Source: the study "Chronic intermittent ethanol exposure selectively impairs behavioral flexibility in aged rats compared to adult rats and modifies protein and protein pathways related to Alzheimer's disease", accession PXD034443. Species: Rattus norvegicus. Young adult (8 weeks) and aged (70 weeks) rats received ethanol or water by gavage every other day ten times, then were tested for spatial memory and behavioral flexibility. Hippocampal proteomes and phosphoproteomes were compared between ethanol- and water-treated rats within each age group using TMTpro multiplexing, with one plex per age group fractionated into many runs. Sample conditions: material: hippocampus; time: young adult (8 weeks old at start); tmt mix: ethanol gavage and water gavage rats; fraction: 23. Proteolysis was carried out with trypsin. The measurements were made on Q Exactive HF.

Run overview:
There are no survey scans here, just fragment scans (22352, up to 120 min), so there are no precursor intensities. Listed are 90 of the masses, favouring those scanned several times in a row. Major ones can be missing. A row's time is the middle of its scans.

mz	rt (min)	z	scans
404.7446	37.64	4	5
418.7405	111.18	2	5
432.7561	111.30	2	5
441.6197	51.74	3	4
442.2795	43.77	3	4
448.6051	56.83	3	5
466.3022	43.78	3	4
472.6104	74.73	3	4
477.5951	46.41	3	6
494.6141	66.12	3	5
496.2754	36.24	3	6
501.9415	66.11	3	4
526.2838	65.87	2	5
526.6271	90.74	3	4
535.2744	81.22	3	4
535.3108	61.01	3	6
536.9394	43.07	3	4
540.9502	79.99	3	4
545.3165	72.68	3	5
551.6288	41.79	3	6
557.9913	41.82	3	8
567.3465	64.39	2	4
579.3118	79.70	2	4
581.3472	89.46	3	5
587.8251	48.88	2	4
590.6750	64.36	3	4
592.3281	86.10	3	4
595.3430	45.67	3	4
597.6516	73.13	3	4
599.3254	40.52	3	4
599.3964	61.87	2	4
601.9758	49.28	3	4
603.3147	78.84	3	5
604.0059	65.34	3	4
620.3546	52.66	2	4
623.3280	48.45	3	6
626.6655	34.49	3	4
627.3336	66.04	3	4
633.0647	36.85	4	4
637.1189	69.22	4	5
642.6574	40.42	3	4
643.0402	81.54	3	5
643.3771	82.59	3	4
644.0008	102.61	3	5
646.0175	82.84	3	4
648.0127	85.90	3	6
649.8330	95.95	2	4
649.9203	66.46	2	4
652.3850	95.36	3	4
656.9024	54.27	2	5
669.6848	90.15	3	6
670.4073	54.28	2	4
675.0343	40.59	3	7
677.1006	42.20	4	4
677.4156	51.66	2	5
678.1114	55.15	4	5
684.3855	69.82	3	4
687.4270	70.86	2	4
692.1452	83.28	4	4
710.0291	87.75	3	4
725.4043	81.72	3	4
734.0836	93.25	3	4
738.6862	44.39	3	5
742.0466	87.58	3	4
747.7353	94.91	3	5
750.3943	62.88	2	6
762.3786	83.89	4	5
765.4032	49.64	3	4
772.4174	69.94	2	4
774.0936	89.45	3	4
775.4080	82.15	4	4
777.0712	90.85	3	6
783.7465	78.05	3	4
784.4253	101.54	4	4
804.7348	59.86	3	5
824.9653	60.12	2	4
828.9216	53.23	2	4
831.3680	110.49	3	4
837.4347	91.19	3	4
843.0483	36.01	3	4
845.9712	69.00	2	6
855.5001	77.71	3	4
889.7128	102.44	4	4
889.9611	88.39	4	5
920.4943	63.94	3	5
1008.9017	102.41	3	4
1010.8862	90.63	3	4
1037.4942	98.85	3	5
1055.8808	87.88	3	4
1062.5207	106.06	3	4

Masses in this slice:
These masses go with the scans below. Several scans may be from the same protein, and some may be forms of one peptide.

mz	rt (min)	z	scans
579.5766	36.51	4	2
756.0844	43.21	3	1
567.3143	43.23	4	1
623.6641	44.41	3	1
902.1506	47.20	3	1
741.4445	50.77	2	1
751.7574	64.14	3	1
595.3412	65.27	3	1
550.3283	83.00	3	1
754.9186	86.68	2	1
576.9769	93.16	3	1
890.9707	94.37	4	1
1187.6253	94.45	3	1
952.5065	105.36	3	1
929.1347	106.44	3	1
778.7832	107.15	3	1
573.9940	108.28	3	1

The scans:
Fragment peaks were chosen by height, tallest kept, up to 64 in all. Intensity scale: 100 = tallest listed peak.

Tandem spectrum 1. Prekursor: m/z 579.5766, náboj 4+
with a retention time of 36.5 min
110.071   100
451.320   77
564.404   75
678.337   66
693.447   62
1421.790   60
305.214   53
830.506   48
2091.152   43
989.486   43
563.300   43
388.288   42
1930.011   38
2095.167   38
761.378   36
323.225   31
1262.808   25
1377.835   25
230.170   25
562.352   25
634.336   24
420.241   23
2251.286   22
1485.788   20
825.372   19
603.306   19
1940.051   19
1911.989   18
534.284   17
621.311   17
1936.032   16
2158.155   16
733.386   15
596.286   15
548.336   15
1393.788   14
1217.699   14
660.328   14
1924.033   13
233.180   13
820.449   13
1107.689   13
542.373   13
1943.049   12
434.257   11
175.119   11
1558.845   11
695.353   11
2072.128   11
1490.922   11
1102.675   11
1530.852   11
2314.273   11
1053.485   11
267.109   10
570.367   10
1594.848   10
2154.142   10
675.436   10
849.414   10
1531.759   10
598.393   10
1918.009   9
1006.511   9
What each peak is:
m/z 110.071: imm. H
m/z 267.109: HE internal
m/z 305.214: cleaved tag
m/z 420.241: b1
m/z 451.320: y1
m/z 534.284: b2
m/z 542.373: K(tmtpro)H-CO internal
m/z 548.336: DK(tmtpro) internal
m/z 564.404: y2
m/z 570.367: K(tmtpro)H internal
m/z 603.306: b3-H2O
m/z 621.311: b3
m/z 660.328: b4-H2O
m/z 675.436: y3-H2O
m/z 678.337: b4
m/z 693.447: y3
m/z 761.378: b5-CH4SO
m/z 825.372: b5
m/z 830.506: y4
m/z 989.486: b7-CH4SO
m/z 1053.485: b7
m/z 1262.808: y5
m/z 1377.835: y6
m/z 1421.790: b8-CH4SO
m/z 1485.788: b8
m/z 1490.922: y7
m/z 1558.845: b9-CH4SO
Leading candidate: (tmtpro)-DNSGM(ox)IDK(tmtpro)HELK(tmtpro), 0.99
From: Programmed cell death protein 6 (Pdcd6, G3V7W1)

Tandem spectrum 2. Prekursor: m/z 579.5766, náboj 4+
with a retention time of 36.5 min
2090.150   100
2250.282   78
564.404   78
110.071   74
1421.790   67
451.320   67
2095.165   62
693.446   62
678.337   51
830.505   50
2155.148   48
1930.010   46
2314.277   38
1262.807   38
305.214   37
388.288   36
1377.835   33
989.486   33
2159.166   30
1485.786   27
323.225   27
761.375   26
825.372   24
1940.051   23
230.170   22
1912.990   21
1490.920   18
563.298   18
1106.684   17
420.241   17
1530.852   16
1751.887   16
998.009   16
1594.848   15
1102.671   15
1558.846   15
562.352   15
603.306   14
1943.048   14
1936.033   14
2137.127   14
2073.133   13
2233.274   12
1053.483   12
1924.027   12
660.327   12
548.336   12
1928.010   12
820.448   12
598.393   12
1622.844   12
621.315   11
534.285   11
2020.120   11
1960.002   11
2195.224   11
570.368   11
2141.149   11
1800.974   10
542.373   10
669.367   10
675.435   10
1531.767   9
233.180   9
The same precursor as scan 1 and at about the same time. Shared peaks include that scan's b8, y1, y2, y3, y4, y5, y6 and y7.
What each peak is:
m/z 110.071: imm. H
m/z 305.214: cleaved tag
m/z 420.241: b1
m/z 451.320: y1
m/z 534.285: b2
m/z 564.404: y2
m/z 603.306: b3-H2O
m/z 621.315: b3
m/z 660.327: b4-H2O
m/z 675.435: y3-H2O
m/z 678.337: b4
m/z 693.446: y3
m/z 761.375: b5-CH4SO
m/z 825.372: b5
m/z 830.505: y4
m/z 989.486: b7-CH4SO
m/z 1053.483: b7
m/z 1262.807: y5
m/z 1377.835: y6
m/z 1421.790: b8-CH4SO
m/z 1485.786: b8
m/z 1490.920: y7
m/z 1558.846: b9-CH4SO
m/z 1594.848: a9
m/z 1622.844: b9
m/z 1751.887: b10
m/z 1800.974: b11-CH4SO
Leading candidate: (tmtpro)-DNSGM(ox)IDK(tmtpro)HELK(tmtpro), 0.99
From: Programmed cell death protein 6 (Pdcd6, G3V7W1)

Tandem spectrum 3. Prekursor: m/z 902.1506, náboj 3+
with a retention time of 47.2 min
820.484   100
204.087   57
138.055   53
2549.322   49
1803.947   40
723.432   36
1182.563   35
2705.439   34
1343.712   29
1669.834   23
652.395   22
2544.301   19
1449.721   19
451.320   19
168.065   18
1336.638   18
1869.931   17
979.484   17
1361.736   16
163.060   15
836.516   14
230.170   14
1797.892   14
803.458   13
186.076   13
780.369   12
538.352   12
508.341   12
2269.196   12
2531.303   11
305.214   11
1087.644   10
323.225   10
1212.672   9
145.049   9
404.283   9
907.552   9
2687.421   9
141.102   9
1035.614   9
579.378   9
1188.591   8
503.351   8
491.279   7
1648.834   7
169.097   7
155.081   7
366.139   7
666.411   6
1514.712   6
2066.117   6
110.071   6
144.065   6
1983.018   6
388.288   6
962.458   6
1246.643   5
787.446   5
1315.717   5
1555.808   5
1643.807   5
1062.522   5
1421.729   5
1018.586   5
What each peak is:
m/z 305.214: cleaved tag
m/z 451.320: y1
m/z 491.279: b2
m/z 508.341: y2
m/z 579.378: y3
m/z 666.411: y4
m/z 723.432: y5
m/z 780.369: b5
m/z 836.516: y6
m/z 907.552: y7
m/z 1018.586: y8-NH3
m/z 1035.614: y8
m/z 1212.672: b6
m/z 1315.717: a7
m/z 1343.712: b7
m/z 1361.736: y11
m/z 1669.834: b10
m/z 1797.892: b11
Leading candidate: (tmtpro)-ADSSDK(tmtpro)MPNDQALGSAGK(tmtpro), 0.99
From: Neogenin (Neo1, P97603)

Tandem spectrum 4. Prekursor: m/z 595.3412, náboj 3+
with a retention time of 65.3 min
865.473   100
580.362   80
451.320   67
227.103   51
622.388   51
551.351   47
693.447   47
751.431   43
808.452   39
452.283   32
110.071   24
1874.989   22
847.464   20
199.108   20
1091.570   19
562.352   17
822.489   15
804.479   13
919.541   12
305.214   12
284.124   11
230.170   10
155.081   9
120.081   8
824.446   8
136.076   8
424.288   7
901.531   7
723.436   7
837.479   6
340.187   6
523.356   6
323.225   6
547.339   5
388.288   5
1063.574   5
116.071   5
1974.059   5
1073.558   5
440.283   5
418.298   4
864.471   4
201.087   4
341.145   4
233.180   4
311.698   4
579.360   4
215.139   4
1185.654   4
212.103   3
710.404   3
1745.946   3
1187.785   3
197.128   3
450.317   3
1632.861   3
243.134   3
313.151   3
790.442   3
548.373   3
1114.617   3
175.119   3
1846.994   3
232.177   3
What each peak is:
m/z 120.081: imm. F
m/z 155.081: GP internal
m/z 199.108: PE-CO internal
m/z 201.087: AE internal
m/z 212.103: GGP internal
m/z 215.139: EL-CO internal
m/z 227.103: PE internal
m/z 243.134: EL internal
m/z 284.124: GPE internal
m/z 305.214: cleaved tag
m/z 340.187: PEL internal
m/z 341.145: EGGP internal
m/z 424.288: a1
m/z 451.320: y1
m/z 452.283: b1
m/z 523.356: a2
m/z 551.351: b2
m/z 562.352: y2-H2O
m/z 580.362: y2
m/z 622.388: b3
m/z 693.447: y3
m/z 723.436: a4
m/z 751.431: b4
m/z 790.442: b5-H2O
m/z 804.479: y4-H2O
m/z 808.452: b5
m/z 822.489: y4
m/z 837.479: a6
m/z 847.464: b6-H2O
m/z 865.473: b6
m/z 901.531: y5-H2O
m/z 919.541: y5
m/z 1063.574: a8
m/z 1073.558: b8-H2O
m/z 1091.570: b8
Leading candidate: (tmtpro)-FVAEGGPELEK(tmtpro), 0.99
From: SURP and G-patch domain-containing protein 1 (Sugp1, Q68FU8)

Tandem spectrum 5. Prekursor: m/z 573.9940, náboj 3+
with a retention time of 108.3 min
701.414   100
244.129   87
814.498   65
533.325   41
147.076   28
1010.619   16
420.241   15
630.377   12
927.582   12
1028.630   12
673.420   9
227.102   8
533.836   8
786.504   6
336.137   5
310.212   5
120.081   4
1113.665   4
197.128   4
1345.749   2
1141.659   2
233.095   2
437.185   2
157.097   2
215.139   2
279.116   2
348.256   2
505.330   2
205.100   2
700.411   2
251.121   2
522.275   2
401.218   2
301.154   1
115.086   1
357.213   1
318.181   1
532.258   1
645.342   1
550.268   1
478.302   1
What each peak is:
m/z 120.081: imm. F
m/z 147.076: y1
m/z 197.128: LT-H2O internal
m/z 205.100: TM-CO internal
m/z 215.139: LT internal
m/z 227.102: y2-NH3
m/z 233.095: TM internal
m/z 244.129: y2
m/z 251.121: MF-CO internal
m/z 279.116: MF internal
m/z 318.181: FGL internal
m/z 336.137: MFG internal
m/z 357.213: y3
m/z 420.241: b1
m/z 437.185: TMFG internal
m/z 505.330: a2
m/z 533.325: b2
m/z 630.377: b3
m/z 673.420: a4
m/z 701.414: b4
m/z 786.504: a5
m/z 814.498: b5
m/z 927.582: b6
m/z 1010.619: b7-H2O
m/z 1028.630: b7
m/z 1141.659: b8-H2O
m/z 1345.749: b10-H2O
Leading candidate: (tmtpro)-DLPALLTMFGLPQ, 0.99
From: Peroxisomal targeting signal 1 receptor (Pex5, Q2M2R8)

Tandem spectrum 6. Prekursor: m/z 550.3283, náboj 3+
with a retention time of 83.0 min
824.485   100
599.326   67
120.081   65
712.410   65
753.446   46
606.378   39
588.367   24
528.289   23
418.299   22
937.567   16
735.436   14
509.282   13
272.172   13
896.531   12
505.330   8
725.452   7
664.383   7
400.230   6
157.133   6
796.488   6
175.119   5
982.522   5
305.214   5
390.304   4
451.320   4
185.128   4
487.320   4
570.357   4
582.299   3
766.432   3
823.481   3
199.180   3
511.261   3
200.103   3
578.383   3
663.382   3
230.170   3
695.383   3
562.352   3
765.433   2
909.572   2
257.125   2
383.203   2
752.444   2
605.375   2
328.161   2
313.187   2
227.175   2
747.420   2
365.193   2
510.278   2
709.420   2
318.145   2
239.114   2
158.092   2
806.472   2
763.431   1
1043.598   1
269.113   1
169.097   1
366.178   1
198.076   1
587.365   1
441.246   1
What each peak is:
m/z 120.081: imm. F
m/z 157.133: AI-CO internal
m/z 158.092: y1-NH3
m/z 175.119: y1
m/z 185.128: AI internal
m/z 199.180: IL-CO internal
m/z 200.103: AQ internal
m/z 227.175: IL internal
m/z 257.125: QQ internal
m/z 272.172: y2
m/z 305.214: cleaved tag
m/z 313.187: LAQ internal
m/z 328.161: AQQ internal
m/z 383.203: y3-NH3
m/z 390.304: a1
m/z 400.230: y3
m/z 418.299: b1
m/z 441.246: LAQQ internal
m/z 487.320: b2-H2O
m/z 505.330: b2
m/z 510.278: y4-H2O
m/z 511.261: y4-NH3
m/z 528.289: y4
m/z 578.383: a3
m/z 582.299: y5-NH3
m/z 588.367: b3-H2O
m/z 599.326: y5
m/z 606.378: b3
m/z 695.383: y6-NH3
m/z 712.410: y6
m/z 725.452: a4
m/z 735.436: b4-H2O
m/z 753.446: b4
m/z 796.488: a5
m/z 806.472: b5-H2O
m/z 824.485: b5
m/z 896.531: y8
m/z 909.572: a6
m/z 937.567: b6
m/z 1043.598: y9
Leading candidate: (tmtpro)-LSTFAILAQQPR, 0.99
From: Adhesion G protein-coupled receptor B3 (Adgrb3, D4A831)

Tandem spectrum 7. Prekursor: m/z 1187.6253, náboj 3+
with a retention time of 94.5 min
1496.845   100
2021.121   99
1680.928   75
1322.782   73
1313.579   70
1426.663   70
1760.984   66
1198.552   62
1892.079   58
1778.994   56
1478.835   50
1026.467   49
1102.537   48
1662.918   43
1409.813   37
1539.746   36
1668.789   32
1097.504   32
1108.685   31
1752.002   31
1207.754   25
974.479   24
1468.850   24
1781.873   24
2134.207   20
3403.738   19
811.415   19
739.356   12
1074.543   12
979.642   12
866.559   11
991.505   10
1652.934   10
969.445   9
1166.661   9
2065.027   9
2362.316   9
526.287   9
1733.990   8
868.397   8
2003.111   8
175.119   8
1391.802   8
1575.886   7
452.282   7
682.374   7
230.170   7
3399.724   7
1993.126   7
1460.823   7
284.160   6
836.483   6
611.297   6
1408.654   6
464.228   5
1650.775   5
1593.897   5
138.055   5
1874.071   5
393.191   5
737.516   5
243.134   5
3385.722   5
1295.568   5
What each peak is:
m/z 175.119: y1
m/z 243.134: EI internal
m/z 284.160: PSV internal
m/z 393.191: y3
m/z 464.228: y4
m/z 526.287: PSVLE internal
m/z 611.297: y5
m/z 737.516: b1
m/z 739.356: y6
m/z 866.559: b2
m/z 868.397: y7
m/z 969.445: y8
m/z 979.642: b3
m/z 1026.467: y9
m/z 1097.504: y10
m/z 1108.685: b4
m/z 1198.552: y11
m/z 1207.754: b5
m/z 1295.568: y12-H2O
m/z 1313.579: y12
m/z 1322.782: b6
m/z 1391.802: b7-H2O
m/z 1408.654: y13-H2O
m/z 1409.813: b7
m/z 1426.663: y13
m/z 1468.850: a8
m/z 1478.835: b8-H2O
m/z 1496.845: b8
m/z 1539.746: y14
m/z 1575.886: b9-H2O
m/z 1593.897: b9
m/z 1650.775: y15-H2O
m/z 1652.934: a10
m/z 1662.918: b10-H2O
m/z 1668.789: y15
m/z 1680.928: b10
m/z 1781.873: y16
m/z 2065.027: y19
Leading candidate: (tmtpro)-K(tmtpro)EIEVDSSPSVLEILDTAGTEQFASMR, 0.99
From: Ras-related protein Rap-2 (Rap2c, A6JMT3)

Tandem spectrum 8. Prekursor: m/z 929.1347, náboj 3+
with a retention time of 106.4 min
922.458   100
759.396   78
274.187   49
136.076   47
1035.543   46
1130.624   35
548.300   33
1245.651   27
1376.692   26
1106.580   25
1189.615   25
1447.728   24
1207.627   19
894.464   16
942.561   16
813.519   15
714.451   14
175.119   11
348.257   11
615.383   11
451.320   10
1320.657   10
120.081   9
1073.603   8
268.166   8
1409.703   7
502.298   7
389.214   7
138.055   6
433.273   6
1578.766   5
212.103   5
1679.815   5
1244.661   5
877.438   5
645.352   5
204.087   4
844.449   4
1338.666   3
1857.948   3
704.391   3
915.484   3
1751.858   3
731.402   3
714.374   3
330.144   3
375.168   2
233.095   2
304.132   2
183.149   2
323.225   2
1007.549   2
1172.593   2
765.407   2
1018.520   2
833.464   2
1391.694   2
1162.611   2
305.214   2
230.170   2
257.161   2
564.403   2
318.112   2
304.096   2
What each peak is:
m/z 136.076: imm. Y
m/z 175.119: y1
m/z 212.103: PN internal
m/z 233.095: TM internal
m/z 257.161: y2-NH3
m/z 274.187: y2
m/z 304.096: MDG internal
m/z 304.132: ATM internal
m/z 305.214: cleaved tag
m/z 318.112: AMD internal
m/z 375.168: PNY internal
m/z 389.214: y3
m/z 433.273: b1
m/z 502.298: y4
m/z 548.300: b2
m/z 615.383: y5
m/z 645.352: b3
m/z 714.451: y6
m/z 731.402: a4
m/z 759.396: b4
m/z 813.519: y7
m/z 894.464: a5
m/z 922.458: b5
m/z 942.561: y8
m/z 1007.549: a6
m/z 1018.520: b6-NH3
m/z 1035.543: b6
m/z 1073.603: y9
m/z 1106.580: b7
m/z 1130.624: y10
m/z 1189.615: b8-H2O
m/z 1207.627: b8
m/z 1245.651: y11
m/z 1320.657: b9-H2O
m/z 1338.666: b9
m/z 1376.692: y12
m/z 1391.694: b10-H2O
m/z 1409.703: b10
m/z 1447.728: y13
m/z 1578.766: y14
m/z 1679.815: y15
Leading candidate: (tmtpro)-QDPNYLATMAMDGMEVVILDVR, 0.99
From: DDB1- and CUL4-associated factor 7 (Dcaf7, A6HJZ8)

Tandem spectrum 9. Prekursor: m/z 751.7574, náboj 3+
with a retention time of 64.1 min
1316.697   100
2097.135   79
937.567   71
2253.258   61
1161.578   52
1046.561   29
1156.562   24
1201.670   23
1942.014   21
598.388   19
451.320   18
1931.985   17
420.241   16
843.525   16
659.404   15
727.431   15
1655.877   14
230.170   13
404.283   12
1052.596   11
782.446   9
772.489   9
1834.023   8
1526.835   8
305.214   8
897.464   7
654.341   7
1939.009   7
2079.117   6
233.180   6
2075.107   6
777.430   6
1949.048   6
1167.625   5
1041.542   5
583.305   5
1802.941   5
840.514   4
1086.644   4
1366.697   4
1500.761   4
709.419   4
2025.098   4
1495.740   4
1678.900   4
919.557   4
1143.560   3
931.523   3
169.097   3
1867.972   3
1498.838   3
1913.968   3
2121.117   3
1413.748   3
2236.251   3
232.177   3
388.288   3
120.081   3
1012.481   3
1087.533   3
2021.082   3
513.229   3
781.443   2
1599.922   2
What each peak is:
m/z 120.081: imm. F
m/z 305.214: cleaved tag
m/z 420.241: b1
m/z 451.320: y1
m/z 583.305: b2
m/z 598.388: y2
m/z 654.341: b3
m/z 709.419: y3-H2O
m/z 727.431: y3
m/z 840.514: y4
m/z 919.557: y5-H2O
m/z 937.567: y5
m/z 1052.596: y6
m/z 1086.644: b4
m/z 1167.625: y7
m/z 1201.670: b5
m/z 1316.697: b6
m/z 1413.748: b7
m/z 1498.838: a8
m/z 1526.835: b8
m/z 1599.922: y8
m/z 1655.877: b9
m/z 1802.941: b10
m/z 1834.023: y10
m/z 2253.258: p
Leading candidate: (tmtpro)-DYAK(tmtpro)DDPLEFK(tmtpro), 0.99
From: Integrin subunit alpha V (Itgav, F1LZX9)

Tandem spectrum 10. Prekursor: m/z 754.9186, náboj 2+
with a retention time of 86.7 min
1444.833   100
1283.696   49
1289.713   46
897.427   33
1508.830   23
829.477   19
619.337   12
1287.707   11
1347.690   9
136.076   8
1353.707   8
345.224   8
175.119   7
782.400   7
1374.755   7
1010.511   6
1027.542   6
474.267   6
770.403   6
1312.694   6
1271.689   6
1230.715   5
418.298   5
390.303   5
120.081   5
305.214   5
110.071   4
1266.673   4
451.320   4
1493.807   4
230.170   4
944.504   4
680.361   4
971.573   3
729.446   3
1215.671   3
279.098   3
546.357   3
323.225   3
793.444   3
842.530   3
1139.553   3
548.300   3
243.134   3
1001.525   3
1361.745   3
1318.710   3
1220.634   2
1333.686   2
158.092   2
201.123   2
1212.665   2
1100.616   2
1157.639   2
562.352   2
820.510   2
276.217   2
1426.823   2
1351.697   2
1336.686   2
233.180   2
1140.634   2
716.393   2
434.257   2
What each peak is:
m/z 158.092: y1-NH3
m/z 175.119: y1
m/z 305.214: cleaved tag
m/z 345.224: y3
m/z 390.303: a1
m/z 418.298: b1
m/z 474.267: y4
m/z 680.361: b3
m/z 716.393: y6
m/z 729.446: b4-CH4SO
m/z 793.444: b4
m/z 829.477: y7
m/z 842.530: b5-CH4SO
m/z 944.504: y8
m/z 971.573: b6-CH4SO
m/z 1027.542: y9-CH4SO
m/z 1100.616: b7-CH4SO
m/z 1157.639: b8-CH4SO
m/z 1508.830: p
Leading candidate: (tmtpro)-LM(ox)DLLEEGLR, 0.90
From: Arginine--tRNA ligase, cytoplasmic (Rars1, P40329)

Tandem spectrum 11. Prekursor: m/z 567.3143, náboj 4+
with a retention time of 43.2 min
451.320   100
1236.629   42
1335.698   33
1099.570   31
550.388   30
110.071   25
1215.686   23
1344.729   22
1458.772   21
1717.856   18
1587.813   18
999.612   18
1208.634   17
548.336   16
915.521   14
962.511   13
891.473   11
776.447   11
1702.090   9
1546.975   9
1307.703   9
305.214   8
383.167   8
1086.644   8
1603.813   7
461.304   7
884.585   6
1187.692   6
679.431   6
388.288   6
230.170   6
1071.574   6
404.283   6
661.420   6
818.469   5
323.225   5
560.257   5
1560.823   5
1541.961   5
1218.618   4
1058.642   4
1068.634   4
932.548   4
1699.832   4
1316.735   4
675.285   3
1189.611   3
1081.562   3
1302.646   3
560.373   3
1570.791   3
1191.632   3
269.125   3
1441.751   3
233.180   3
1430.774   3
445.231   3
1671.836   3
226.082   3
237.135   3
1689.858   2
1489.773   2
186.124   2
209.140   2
What each peak is:
m/z 305.214: cleaved tag
m/z 451.320: y1
m/z 550.388: y2
m/z 661.420: y3-H2O
m/z 679.431: y3
m/z 884.585: b2
m/z 999.612: b3
m/z 1058.642: a4
m/z 1068.634: b4-H2O
m/z 1086.644: b4
m/z 1187.692: a5
m/z 1215.686: b5
m/z 1316.735: a6
m/z 1344.729: b6
m/z 1430.774: a7
m/z 1441.751: b7-NH3
m/z 1458.772: b7
m/z 1570.791: b8-NH3
m/z 1587.813: b8
m/z 1699.832: b9-NH3
Leading candidate: (tmtpro)-FK(tmtpro)DSEENEEVK(tmtpro), 0.99
From: Cyclin-dependent kinase-like 5 (Cdkl5, A0ABK0LP10)

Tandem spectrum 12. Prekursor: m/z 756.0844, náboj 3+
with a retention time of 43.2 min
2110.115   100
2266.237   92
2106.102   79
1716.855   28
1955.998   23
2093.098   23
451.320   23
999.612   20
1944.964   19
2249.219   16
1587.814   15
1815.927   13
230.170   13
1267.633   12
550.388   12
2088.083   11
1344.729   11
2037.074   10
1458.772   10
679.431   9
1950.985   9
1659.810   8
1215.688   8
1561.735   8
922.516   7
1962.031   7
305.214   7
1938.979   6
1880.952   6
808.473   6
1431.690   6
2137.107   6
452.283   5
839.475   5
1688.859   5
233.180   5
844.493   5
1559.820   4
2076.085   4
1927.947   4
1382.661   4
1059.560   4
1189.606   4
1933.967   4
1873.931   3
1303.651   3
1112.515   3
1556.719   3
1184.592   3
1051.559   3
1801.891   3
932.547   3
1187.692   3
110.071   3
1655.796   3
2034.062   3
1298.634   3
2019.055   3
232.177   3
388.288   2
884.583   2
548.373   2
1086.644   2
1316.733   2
The same neutral mass as scan 11, in a different charge state and at about the same time. Recurring here: scan 11's b4, b5, b6, b7, b8, y1, y2 and y3.
What each peak is:
m/z 305.214: cleaved tag
m/z 451.320: y1
m/z 452.283: b1
m/z 550.388: y2
m/z 679.431: y3
m/z 808.473: y4
m/z 884.583: b2
m/z 922.516: y5
m/z 999.612: b3
m/z 1051.559: y6
m/z 1086.644: b4
m/z 1187.692: a5
m/z 1215.688: b5
m/z 1267.633: y8
m/z 1316.733: a6
m/z 1344.729: b6
m/z 1382.661: y9
m/z 1458.772: b7
m/z 1559.820: a8
m/z 1587.814: b8
m/z 1688.859: a9
m/z 1716.855: b9
m/z 1815.927: b10
m/z 2266.237: p
Leading candidate: (tmtpro)-FK(tmtpro)DSEENEEVK(tmtpro), 0.99
From: Cyclin-dependent kinase-like 5 (Cdkl5, A0ABK0LP10)

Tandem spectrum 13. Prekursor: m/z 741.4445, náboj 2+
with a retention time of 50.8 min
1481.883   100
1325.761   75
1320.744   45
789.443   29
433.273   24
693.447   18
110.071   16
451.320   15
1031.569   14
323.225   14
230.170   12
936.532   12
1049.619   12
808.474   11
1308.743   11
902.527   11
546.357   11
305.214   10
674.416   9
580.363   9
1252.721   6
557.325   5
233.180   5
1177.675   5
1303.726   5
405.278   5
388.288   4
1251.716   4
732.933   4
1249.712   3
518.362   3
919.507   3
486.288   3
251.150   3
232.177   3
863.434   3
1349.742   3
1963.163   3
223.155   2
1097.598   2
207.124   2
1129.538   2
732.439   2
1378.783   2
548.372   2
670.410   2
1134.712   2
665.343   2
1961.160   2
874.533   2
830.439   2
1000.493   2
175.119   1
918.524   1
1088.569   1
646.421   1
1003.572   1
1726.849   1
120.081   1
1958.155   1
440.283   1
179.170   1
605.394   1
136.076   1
What each peak is:
m/z 305.214: cleaved tag
m/z 405.278: a1
m/z 433.273: b1
m/z 451.320: y1
m/z 518.362: a2
m/z 546.357: b2
m/z 580.363: y2
m/z 646.421: a3
m/z 674.416: b3
m/z 693.447: y3
m/z 732.439: p-H2O 2+
m/z 732.933: p-NH3 2+
m/z 789.443: b4
m/z 808.474: y4
m/z 874.533: a5
m/z 902.527: b5
m/z 918.524: y5-H2O
m/z 919.507: y5-NH3
m/z 936.532: y5
m/z 1003.572: a6
m/z 1031.569: b6
m/z 1049.619: y6
m/z 1481.883: p
Leading candidate: (tmtpro)-QIQDLEK(tmtpro), 0.95; alternatively (tmtpro)-QLQDLEK(tmtpro), 0.05
The sequence fits with Ile and with Leu.
From: Vacuolar protein sorting 13 homolog C (Vps13c, A0A8I5ZYI1)

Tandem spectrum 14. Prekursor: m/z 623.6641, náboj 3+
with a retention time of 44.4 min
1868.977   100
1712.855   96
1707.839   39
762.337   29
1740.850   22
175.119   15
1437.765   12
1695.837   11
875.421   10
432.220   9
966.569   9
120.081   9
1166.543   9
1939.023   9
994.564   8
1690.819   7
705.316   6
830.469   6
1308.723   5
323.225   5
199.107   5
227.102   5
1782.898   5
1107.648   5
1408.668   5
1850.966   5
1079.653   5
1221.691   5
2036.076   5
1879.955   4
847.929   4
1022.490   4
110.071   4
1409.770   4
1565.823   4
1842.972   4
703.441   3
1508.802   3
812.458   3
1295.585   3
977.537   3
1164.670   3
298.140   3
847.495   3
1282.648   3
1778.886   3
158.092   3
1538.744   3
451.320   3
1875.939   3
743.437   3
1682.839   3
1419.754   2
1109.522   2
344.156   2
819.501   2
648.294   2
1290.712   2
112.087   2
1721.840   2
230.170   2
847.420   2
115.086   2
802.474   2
What each peak is:
m/z 112.087: imm. R-NH3
m/z 120.081: imm. F
m/z 158.092: y1-NH3
m/z 175.119: y1
m/z 344.156: y3-NH3
m/z 432.220: y4
m/z 648.294: y6
m/z 703.441: b3
m/z 705.316: y7
m/z 743.437: b4-NH3
m/z 762.337: y8
m/z 819.501: a5
m/z 830.469: b5-NH3
m/z 847.495: b5
m/z 847.929: b14 2+
m/z 875.421: y9
m/z 966.569: a6
m/z 977.537: b6-NH3
m/z 994.564: b6
m/z 1022.490: y10
m/z 1079.653: a7
m/z 1107.648: b7
m/z 1109.522: y11
m/z 1164.670: b8
m/z 1166.543: y12
m/z 1221.691: b9
m/z 1290.712: b10-H2O
m/z 1295.585: y13
m/z 1308.723: b10
m/z 1408.668: y14
m/z 1409.770: a11
m/z 1419.754: b11-H2O
m/z 1437.765: b11
m/z 1508.802: b12
m/z 1565.823: b13
m/z 1868.977: p
Leading candidate: (tmtpro)-RLEGSFLGGSEAGER, 0.99
From: Neurosecretory protein VGF (Vgf, P20156)

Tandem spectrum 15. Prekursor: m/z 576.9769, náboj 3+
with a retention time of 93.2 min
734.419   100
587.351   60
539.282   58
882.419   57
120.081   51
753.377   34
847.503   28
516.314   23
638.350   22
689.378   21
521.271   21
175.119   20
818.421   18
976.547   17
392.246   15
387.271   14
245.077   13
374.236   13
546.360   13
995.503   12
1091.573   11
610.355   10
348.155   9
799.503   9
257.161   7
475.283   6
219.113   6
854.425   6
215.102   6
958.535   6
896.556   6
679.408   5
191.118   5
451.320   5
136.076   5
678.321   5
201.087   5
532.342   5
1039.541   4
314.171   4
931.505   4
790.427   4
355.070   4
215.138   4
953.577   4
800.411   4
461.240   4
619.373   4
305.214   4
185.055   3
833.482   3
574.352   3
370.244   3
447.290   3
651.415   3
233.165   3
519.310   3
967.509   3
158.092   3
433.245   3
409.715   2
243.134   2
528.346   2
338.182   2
What each peak is:
m/z 120.081: imm. F
m/z 158.092: y1-NH3
m/z 175.119: y1
m/z 191.118: FA-CO internal
m/z 201.087: AE internal
m/z 215.102: VD internal
m/z 215.138: EL-CO internal
m/z 219.113: FA internal
m/z 243.134: EL internal
m/z 245.077: DE internal
m/z 257.161: y2-NH3
m/z 305.214: cleaved tag
m/z 314.171: AEI internal
m/z 348.155: FAE internal
m/z 370.244: y3-NH3
m/z 387.271: y3
m/z 392.246: b1
m/z 461.240: ELFA internal
m/z 475.283: b2-CH4SO
m/z 516.314: y4
m/z 521.271: b2-H2O
m/z 539.282: b2
m/z 574.352: b3-CH4SO
m/z 587.351: y5
m/z 610.355: a3
m/z 638.350: b3
m/z 689.378: b4-CH4SO
m/z 734.419: y6
m/z 753.377: b4
m/z 818.421: b5-CH4SO
m/z 847.503: y7
m/z 854.425: a5
m/z 882.419: b5
m/z 931.505: b6-CH4SO
m/z 958.535: y8-H2O
m/z 967.509: a6
m/z 976.547: y8
m/z 995.503: b6
m/z 1091.573: y9
Leading candidate: (tmtpro)-SM(ox)VDELFAEIVR, 0.99
From: Ras-related protein Rap-2 (Rap2c, A6JMT3)

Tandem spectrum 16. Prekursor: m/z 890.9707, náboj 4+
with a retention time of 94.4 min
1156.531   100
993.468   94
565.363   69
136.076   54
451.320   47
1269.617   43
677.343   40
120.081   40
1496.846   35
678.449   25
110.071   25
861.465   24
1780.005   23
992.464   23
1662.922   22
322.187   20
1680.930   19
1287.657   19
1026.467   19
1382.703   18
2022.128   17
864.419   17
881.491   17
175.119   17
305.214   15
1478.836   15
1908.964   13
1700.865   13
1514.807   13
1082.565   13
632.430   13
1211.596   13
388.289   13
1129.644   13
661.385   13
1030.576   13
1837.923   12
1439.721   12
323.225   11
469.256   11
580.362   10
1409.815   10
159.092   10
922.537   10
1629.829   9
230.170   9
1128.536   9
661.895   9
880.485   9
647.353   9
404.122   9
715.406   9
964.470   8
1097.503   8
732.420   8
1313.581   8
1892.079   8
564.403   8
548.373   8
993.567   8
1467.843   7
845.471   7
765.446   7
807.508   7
Same neutral mass as scan 7, at another charge and at about the same time. The peaks in common include that scan's b7, b8, b10, y1, y9, y10 and y12.
What each peak is:
m/z 120.081: imm. F
m/z 175.119: y1
m/z 305.214: cleaved tag
m/z 661.895: b6 2+
m/z 881.491: b11-H2O 2+
m/z 1026.467: y9
m/z 1097.503: y10
m/z 1313.581: y12
m/z 1409.815: b7
m/z 1478.836: b8-H2O
m/z 1496.846: b8
m/z 1662.922: b10-H2O
m/z 1680.930: b10
m/z 1780.005: b11
m/z 2022.128: b13
Leading candidate: (tmtpro)-K(tmtpro)EIEVDSSPSVLEILDTAGTEQFASMR, 0.90
From: Ras-related protein Rap-2 (Rap2c, A6JMT3)

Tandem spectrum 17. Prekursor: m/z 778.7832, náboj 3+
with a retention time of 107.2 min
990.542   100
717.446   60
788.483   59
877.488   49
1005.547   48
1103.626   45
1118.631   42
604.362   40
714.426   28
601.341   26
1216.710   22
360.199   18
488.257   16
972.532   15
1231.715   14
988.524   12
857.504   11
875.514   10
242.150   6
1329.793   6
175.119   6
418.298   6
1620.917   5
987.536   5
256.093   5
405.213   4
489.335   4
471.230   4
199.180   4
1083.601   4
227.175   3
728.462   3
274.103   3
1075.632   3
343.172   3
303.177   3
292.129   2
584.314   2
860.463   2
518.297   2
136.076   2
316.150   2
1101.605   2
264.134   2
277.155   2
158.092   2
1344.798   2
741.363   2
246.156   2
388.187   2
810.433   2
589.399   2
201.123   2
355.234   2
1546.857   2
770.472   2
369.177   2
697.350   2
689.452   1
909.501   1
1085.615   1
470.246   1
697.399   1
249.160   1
What each peak is:
m/z 136.076: imm. Y
m/z 158.092: y1-NH3
m/z 175.119: y1
m/z 199.180: LL-CO internal
m/z 227.175: LL internal
m/z 242.150: LQ internal
m/z 246.156: y2
m/z 249.160: YL-CO internal
m/z 256.093: ASD-H2O internal
m/z 264.134: QY-CO internal
m/z 274.103: ASD internal
m/z 277.155: YL internal
m/z 292.129: QY internal
m/z 303.177: y3
m/z 316.150: SDL internal
m/z 343.172: y4-NH3
m/z 355.234: LLQ internal
m/z 360.199: y4
m/z 405.213: LQY internal
m/z 418.298: b1
m/z 471.230: y5-NH3
m/z 488.257: y5
m/z 489.335: b2
m/z 518.297: LLQY internal
m/z 584.314: y6-NH3
m/z 601.341: y6
m/z 604.362: b3
m/z 689.452: a4
m/z 697.399: y7-NH3
m/z 714.426: y7
m/z 717.446: b4
m/z 770.472: b5-H2O
m/z 788.483: b5
m/z 857.504: b6-H2O
m/z 860.463: y8-NH3
m/z 875.514: b6
m/z 877.488: y8
m/z 972.532: b7-H2O
m/z 988.524: y9-NH3
m/z 990.542: b7
m/z 1005.547: y9
m/z 1075.632: a8
m/z 1085.615: b8-H2O
m/z 1101.605: y10-NH3
m/z 1103.626: b8
m/z 1118.631: y10
m/z 1216.710: b9
m/z 1231.715: y11
m/z 1329.793: b10
m/z 1344.798: y12
m/z 1546.857: y14
m/z 1620.917: b12
Leading candidate: (tmtpro)-LADLASDLLLQYLLQGGAR, 0.99
From: Neurosecretory protein VGF (Vgf, P20156)

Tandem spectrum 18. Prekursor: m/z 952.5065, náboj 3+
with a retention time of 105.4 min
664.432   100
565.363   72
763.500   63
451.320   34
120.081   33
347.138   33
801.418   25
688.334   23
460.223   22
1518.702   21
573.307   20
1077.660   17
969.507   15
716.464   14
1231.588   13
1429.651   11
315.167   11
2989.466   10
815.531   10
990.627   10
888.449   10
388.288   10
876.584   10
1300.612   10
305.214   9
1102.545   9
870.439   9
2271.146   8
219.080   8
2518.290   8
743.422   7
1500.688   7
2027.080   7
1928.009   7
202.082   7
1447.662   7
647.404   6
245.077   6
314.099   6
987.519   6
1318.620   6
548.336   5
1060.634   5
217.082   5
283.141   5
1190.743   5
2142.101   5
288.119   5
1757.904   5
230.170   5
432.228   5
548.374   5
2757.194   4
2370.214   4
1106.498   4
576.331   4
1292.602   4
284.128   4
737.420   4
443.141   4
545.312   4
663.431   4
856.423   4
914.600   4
What each peak is:
m/z 120.081: imm. F
m/z 202.082: SN internal
m/z 217.082: ES internal
m/z 219.080: b2
m/z 245.077: DE internal
m/z 283.141: b3-CH4SO
m/z 288.119: SEA internal
m/z 305.214: cleaved tag
m/z 315.167: LSN internal
m/z 347.138: b3
m/z 432.228: a4
m/z 451.320: y1
m/z 460.223: b4
m/z 545.312: a5
m/z 548.336: y2-NH3
m/z 565.363: y2
m/z 573.307: b5
m/z 647.404: y3-NH3
m/z 664.432: y3
m/z 688.334: b6
m/z 737.420: b7-CH4SO
m/z 763.500: y4
m/z 801.418: b7
m/z 870.439: b8-H2O
m/z 876.584: y5
m/z 888.449: b8
m/z 969.507: b9-H2O
m/z 987.519: b9
m/z 990.627: y6
m/z 1060.634: y7-NH3
m/z 1077.660: y7
m/z 1102.545: b10
m/z 1190.743: y8
m/z 1231.588: b11
m/z 1300.612: b12-H2O
m/z 1318.620: b12
m/z 1429.651: b13-H2O
m/z 1447.662: b13
m/z 1500.688: b14-H2O
m/z 1518.702: b14
Leading candidate: M(ox)AQLLDLSVDESEAFLSNLVVNK(tmtpro), 0.99
From: 26S proteasome non-ATPase regulatory subunit 12 (Psmd12, Q5XIC6)

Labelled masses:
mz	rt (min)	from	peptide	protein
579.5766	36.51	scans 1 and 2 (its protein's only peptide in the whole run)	(tmtpro)-DNSGM(ox)IDK(tmtpro)HELK(tmtpro)	Pdcd6 (rests on one peptide)
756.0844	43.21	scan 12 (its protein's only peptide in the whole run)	(tmtpro)-FK(tmtpro)DSEENEEVK(tmtpro)	Cdkl5 (rests on one peptide)
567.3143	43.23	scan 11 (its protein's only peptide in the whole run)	(tmtpro)-FK(tmtpro)DSEENEEVK(tmtpro)	Cdkl5 (rests on one peptide)
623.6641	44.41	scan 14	(tmtpro)-RLEGSFLGGSEAGER	Vgf
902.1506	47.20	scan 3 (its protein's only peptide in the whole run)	(tmtpro)-ADSSDK(tmtpro)MPNDQALGSAGK(tmtpro)	Neo1 (rests on one peptide)
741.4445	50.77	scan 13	(tmtpro)-QIQDLEK(tmtpro)	Vps13c
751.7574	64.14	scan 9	(tmtpro)-DYAK(tmtpro)DDPLEFK(tmtpro)	Itgav
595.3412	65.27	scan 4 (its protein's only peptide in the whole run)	(tmtpro)-FVAEGGPELEK(tmtpro)	Sugp1 (rests on one peptide)
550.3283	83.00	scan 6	(tmtpro)-LSTFAILAQQPR	Adgrb3
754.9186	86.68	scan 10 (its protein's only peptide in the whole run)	(tmtpro)-LM(ox)DLLEEGLR	Rars1 (rests on one peptide)
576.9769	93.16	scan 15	(tmtpro)-SM(ox)VDELFAEIVR	Rap2c
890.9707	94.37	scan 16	(tmtpro)-K(tmtpro)EIEVDSSPSVLEILDTAGTEQFASMR	Rap2c
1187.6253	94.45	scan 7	(tmtpro)-K(tmtpro)EIEVDSSPSVLEILDTAGTEQFASMR	Rap2c
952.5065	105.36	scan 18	M(ox)AQLLDLSVDESEAFLSNLVVNK(tmtpro)	Psmd12
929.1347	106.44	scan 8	(tmtpro)-QDPNYLATMAMDGMEVVILDVR	Dcaf7
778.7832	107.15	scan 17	(tmtpro)-LADLASDLLLQYLLQGGAR	Vgf
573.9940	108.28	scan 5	(tmtpro)-DLPALLTMFGLPQ	Pex5

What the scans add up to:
- Scans 7, 15 and 16: 2 peptides of Ras-related protein Rap-2 (Rap2c, A6JMT3). These scans cover residues 42-68 and 151-162 of its 183 residues.
- Scans 14 and 17: 2 peptides of Neurosecretory protein VGF (Vgf, P20156). These scans cover residues 284-298 and 327-345 of its 617 residues.